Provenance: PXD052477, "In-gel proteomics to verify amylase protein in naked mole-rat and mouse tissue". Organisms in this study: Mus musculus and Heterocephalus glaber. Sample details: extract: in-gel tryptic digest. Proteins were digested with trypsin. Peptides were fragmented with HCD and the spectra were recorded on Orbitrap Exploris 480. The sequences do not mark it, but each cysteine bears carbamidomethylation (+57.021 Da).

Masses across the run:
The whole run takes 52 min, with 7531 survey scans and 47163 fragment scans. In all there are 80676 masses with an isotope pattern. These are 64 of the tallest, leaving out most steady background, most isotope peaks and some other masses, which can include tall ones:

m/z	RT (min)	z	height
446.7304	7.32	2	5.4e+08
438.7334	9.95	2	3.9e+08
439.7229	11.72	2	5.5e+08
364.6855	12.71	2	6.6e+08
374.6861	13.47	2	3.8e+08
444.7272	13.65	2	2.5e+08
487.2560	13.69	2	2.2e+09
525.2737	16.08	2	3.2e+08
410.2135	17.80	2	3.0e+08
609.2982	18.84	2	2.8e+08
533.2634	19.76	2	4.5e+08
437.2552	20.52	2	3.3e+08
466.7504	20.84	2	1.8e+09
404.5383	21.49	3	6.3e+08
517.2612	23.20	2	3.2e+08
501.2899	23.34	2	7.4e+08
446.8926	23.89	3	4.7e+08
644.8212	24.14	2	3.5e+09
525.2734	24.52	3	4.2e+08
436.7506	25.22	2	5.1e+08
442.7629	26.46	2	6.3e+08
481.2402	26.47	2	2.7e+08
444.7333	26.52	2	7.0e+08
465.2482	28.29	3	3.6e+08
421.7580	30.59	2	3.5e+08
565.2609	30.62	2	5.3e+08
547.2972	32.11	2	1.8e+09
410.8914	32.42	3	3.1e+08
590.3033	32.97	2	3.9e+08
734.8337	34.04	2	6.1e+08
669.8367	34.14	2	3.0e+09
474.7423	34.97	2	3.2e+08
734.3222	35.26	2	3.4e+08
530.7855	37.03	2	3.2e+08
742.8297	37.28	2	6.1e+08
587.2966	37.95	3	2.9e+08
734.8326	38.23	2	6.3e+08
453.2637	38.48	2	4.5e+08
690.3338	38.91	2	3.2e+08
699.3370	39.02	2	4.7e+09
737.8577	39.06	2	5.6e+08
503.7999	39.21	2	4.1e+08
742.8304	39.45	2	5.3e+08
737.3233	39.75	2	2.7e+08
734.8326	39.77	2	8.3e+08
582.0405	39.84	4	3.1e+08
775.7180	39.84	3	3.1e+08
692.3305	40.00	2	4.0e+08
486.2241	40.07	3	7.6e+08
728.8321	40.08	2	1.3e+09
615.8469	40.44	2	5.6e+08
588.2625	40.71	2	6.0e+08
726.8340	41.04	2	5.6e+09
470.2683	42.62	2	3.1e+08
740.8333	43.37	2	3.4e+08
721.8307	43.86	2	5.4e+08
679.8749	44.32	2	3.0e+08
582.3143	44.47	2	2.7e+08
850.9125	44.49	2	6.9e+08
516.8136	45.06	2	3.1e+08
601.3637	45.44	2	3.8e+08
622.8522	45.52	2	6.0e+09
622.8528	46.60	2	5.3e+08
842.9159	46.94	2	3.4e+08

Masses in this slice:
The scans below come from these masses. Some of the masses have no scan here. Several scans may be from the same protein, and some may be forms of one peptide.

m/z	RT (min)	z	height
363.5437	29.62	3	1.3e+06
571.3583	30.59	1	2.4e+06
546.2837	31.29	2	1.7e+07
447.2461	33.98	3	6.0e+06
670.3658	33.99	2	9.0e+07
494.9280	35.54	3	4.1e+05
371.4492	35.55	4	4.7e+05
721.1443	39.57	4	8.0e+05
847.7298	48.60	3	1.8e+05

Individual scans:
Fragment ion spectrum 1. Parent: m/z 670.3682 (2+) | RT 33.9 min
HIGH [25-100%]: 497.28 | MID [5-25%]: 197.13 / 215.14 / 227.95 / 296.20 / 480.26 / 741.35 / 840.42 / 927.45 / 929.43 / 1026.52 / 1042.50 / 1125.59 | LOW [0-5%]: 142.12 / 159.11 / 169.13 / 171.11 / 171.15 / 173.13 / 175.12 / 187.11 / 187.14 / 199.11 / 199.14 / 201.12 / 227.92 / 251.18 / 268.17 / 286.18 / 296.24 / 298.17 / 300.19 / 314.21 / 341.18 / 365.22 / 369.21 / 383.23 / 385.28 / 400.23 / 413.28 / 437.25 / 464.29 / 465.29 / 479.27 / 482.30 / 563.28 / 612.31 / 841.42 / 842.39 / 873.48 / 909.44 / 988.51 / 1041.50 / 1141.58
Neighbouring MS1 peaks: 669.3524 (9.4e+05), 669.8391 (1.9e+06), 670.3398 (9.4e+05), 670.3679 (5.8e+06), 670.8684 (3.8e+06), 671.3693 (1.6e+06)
Top candidate: LTVVSVEDPPQR, 99%
Identified fragments:
internal-VS-CO	159.11
internal-VV-CO	171.15
internal-TV-CO	173.13
y1	175.12
internal-VS	187.11
a2	187.14
b2-H2O	197.13
internal-VV	199.14
internal-TV	201.12
b2	215.14
internal-VVS-H2O	268.17
internal-VVS	286.18
b3-H2O	296.20
internal-TVV	300.19
b3	314.21
a4	385.28
y3	400.23
b4	413.28
y4-H2O	479.27
y4-NH3	480.26
y4	497.28
y5	612.31
y6	741.35
y7	840.42
y8-H2O	909.44
y8	927.45
y9	1026.52
y10	1125.59

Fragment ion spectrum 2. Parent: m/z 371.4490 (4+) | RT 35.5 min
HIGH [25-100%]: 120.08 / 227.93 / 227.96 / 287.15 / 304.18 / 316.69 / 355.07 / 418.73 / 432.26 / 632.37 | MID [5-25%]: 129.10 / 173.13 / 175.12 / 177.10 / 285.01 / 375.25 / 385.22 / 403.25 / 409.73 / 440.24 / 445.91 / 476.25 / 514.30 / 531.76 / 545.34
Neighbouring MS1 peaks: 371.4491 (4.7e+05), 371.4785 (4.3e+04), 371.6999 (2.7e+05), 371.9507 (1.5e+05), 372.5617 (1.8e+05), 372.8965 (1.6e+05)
Top candidate: FRVEDGFSLKER, 99%
Identified fragments:
imm. F	120.08
y1	175.12
b2-NH3	287.15
b2	304.18
y5^2+	316.69
a3	375.25
b3	403.25
y7-H2O^2+	409.73
y7^2+	418.73
y3	432.26
y11^3+	445.91
y8^2+	476.25
y9-H2O^2+	531.76
y4	545.34
y5	632.37

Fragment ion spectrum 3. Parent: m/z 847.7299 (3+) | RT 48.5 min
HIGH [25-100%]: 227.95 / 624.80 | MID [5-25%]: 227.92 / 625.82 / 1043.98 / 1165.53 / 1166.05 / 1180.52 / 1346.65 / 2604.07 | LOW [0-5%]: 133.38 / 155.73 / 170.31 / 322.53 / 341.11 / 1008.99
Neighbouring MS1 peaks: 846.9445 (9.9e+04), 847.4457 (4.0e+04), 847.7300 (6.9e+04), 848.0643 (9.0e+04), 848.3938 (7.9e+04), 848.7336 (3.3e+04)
Top candidate: unassigned

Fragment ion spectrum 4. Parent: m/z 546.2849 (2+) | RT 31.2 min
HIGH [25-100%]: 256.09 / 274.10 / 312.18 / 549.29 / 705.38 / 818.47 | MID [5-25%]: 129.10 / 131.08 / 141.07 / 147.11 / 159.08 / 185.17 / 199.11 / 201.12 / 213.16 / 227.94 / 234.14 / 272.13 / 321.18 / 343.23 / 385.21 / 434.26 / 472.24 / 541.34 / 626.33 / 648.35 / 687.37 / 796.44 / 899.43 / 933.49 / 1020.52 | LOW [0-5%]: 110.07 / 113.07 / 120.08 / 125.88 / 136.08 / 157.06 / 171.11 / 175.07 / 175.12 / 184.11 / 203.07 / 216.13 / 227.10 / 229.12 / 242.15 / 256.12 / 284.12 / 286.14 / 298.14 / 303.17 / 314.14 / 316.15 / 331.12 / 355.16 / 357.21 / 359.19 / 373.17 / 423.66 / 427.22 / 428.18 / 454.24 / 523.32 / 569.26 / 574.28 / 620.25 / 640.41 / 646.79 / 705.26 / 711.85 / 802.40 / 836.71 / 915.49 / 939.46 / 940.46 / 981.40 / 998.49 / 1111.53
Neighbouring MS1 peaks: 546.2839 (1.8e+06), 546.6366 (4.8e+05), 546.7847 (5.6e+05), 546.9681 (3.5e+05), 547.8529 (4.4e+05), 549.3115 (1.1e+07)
Top candidate: ASDLGVDLSSK, 99%
Identified fragments:
y1-H2O	129.10
a2	131.08
b2-H2O	141.07
y1	147.11
internal-SS-H2O	157.06
b2	159.08
internal-LG	171.11
internal-SS	175.07
internal-LS	201.12
internal-SD	203.07
y2-H2O	216.13
internal-DL	229.12
y2	234.14
b3-H2O	256.09
internal-GVD	272.13
b3	274.10
internal-SDL-H2O	298.14
y3-H2O	303.17
internal-SDL	316.15
y3	321.18
internal-SDLG	373.17
internal-DLGV	385.21
y4	434.26
y5	549.29
y6	648.35
y7-H2O	687.37
y7	705.38
y8	818.47
y9-H2O	915.49
y9	933.49
y10	1020.52
Probably mixed in: DGLQNEKNVVPTPVK, charge 3, m/z 546.64; its peaks: b3 286.14, y3 343.23, y6 640.41, b9 998.49

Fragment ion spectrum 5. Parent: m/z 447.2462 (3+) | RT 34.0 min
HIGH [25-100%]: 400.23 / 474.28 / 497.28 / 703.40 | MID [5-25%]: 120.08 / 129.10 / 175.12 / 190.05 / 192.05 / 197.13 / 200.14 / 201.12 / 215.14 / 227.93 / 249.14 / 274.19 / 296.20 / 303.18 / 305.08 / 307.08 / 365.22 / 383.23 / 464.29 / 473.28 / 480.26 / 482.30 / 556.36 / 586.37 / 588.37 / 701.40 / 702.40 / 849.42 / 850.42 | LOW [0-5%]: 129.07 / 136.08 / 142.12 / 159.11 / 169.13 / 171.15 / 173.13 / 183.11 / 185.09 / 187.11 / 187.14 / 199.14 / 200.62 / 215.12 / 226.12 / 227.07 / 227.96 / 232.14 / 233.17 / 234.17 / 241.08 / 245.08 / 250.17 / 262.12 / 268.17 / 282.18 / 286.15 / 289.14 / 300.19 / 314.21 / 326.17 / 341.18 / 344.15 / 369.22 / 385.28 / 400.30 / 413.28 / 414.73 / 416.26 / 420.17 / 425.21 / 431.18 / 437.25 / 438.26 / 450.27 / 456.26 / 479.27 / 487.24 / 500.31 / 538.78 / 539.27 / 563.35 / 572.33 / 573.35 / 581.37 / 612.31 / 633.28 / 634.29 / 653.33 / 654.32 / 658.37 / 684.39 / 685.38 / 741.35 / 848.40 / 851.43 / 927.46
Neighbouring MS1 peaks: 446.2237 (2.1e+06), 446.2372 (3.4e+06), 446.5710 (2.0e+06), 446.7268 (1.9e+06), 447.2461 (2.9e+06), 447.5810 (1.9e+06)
The same neutral mass as scan 1, in a different charge state and at about the same time. The peaks in common include scan 1's b3, b4, y1, y3, y4, y5, y6 and y8.
Top candidate: LTVVSVEDPPQR, 99%
Identified fragments:
internal-VS-CO	159.11
internal-VV-CO	171.15
internal-TV-CO	173.13
y1	175.12
internal-TV-H2O	183.11
internal-VS	187.11
a2	187.14
b2-H2O	197.13
internal-VV	199.14
y3^2+	200.62
internal-TV	201.12
b2	215.14
internal-PQ	226.12
internal-ED-H2O	227.07
internal-ED	245.08
y4^2+	249.14
internal-TVV-H2O	282.18
b3-H2O	296.20
internal-TVV	300.19
y2	303.18
b3	314.21
internal-VED	344.15
a4	385.28
y3	400.23
b4	413.28
internal-SVED	431.18
y4-NH3	480.26
b5-H2O	482.30
y4	497.28
b5	500.31
b6-H2O	581.37
y5	612.31
y6	741.35
y8	927.46

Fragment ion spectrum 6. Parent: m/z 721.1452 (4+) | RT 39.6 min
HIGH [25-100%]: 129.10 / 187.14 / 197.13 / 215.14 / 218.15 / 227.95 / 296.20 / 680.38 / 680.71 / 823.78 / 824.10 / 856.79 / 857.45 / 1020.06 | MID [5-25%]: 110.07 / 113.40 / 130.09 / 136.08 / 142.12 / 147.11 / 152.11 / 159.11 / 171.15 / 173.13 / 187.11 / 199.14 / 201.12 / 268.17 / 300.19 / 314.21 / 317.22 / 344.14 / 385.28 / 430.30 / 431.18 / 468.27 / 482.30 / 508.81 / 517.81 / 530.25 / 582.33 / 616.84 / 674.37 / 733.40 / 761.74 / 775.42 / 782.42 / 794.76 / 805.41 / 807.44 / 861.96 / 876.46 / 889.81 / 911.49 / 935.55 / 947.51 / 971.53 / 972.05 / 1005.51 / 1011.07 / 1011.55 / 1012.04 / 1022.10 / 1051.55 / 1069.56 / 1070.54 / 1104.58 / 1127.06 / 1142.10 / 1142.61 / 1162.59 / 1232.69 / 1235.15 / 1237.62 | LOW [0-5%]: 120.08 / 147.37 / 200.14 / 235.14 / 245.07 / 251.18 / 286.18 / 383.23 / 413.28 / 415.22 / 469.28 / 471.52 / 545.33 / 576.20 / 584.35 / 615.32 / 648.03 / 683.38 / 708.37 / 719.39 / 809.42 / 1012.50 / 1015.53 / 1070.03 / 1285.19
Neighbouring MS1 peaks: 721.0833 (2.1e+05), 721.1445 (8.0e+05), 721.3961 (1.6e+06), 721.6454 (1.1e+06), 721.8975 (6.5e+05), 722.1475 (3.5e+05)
Compared with scan 1, the neutral mass is about 1541.83 Da heavier. The peaks in common include scan 1's b2, b3 and b4.
Top candidate: LTVVSVEDPPQRTAGVKVETTEDLVAK, 99%
Identified fragments:
y1-H2O	129.10
y1-NH3	130.09
y1	147.11
y3^2+	159.11
internal-VV-CO	171.15
internal-VS	187.11
a2	187.14
b2-H2O	197.13
internal-VV	199.14
y2-H2O	200.14
y2-NH3	201.12
b2	215.14
y2	218.15
internal-VVS-H2O	268.17
internal-VVS	286.18
b3-H2O	296.20
y3-NH3	300.19
b3	314.21
y3	317.22
internal-VED	344.14
a4	385.28
b4	413.28
internal-VSVE	415.22
y4	430.30
internal-SVED	431.18
b5-H2O	482.30
y5	545.33
y11^2+	616.84
y18^3+	648.03
y6	674.37
y19^3+	680.38
y19^3+ isotope	680.71
y21^3+	761.74
y7	775.42
y22^3+	794.76
y23^3+	823.78
y23^3+ isotope	824.10
y24^3+	856.79
y8	876.46
y25^3+	889.81
y18^2+	971.53
y9	1005.51
y19-H2O^2+	1011.07
y19-NH3^2+	1011.55
y19^2+	1020.06
y10	1104.58
y21^2+	1142.10
y11	1232.69
y23^2+	1235.15

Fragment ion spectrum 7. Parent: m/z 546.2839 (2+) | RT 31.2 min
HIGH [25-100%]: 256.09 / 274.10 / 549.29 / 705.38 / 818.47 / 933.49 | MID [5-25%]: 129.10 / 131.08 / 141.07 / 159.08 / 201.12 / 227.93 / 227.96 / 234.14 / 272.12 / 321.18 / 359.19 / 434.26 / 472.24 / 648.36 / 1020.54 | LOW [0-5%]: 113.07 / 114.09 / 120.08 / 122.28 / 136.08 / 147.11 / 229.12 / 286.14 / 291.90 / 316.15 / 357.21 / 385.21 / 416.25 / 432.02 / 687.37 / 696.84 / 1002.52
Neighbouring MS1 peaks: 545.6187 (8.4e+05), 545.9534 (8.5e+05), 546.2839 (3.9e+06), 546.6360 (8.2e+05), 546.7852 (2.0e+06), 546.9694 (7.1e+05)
The same precursor as scan 4 and at about the same time. Shared peaks include that scan's y2, y3, y4, y5, y6, y7, y8 and y9.
Top candidate: ASDLGVDLSSK, 99%
Identified fragments:
y1-H2O	129.10
a2	131.08
b2-H2O	141.07
y1	147.11
b2	159.08
internal-LS	201.12
internal-DL	229.12
y2	234.14
b3-H2O	256.09
internal-GVD	272.12
b3	274.10
internal-DLG	286.14
internal-SDL	316.15
y3	321.18
y4-H2O	416.25
y4	434.26
y5	549.29
y6	648.36
y7-H2O	687.37
y7	705.38
y8	818.47
y9	933.49
y10-H2O	1002.52

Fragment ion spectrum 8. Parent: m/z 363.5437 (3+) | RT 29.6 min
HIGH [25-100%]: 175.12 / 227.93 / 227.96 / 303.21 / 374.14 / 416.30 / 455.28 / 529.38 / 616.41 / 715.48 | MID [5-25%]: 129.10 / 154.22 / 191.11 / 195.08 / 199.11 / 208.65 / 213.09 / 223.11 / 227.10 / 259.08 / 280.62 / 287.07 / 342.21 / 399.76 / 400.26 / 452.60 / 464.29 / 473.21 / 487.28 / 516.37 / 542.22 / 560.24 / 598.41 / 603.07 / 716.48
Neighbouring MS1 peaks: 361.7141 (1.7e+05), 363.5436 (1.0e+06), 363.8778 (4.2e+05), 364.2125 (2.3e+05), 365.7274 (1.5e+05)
Top candidate: EQNTSLLKR, 65%
Identified fragments:
y1	175.12
y3^2+	208.65
y2	303.21
y3	416.30
b4	473.21
y4	529.38
b5-H2O	542.22
b5	560.24
y5-H2O	598.41
y5	616.41

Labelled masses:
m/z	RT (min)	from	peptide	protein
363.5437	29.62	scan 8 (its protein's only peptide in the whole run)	EQNTSLLKR (uncertain)	Ccnb3, if the peptide is right (rests on one peptide)
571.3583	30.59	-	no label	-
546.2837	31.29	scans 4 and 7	ASDLGVDLSSK	ETFB
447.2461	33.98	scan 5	LTVVSVEDPPQR	ETFB
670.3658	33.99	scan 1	LTVVSVEDPPQR	ETFB
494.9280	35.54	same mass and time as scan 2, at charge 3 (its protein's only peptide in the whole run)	FRVEDGFSLKER	Serpinc1 (rests on one peptide)
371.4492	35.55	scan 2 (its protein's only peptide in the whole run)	FRVEDGFSLKER	Serpinc1 (rests on one peptide)
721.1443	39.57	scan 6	LTVVSVEDPPQRTAGVKVETTEDLVAK	ETFB
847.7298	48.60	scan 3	no label	-

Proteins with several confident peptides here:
- Scans 1, 4, 5, 6 and 7: 3 peptides of Electron transfer flavoprotein subunit beta (ETFB, A0A0P6JU44, Heterocephalus glaber). These scans cover residues 211-248 of its 255 residues.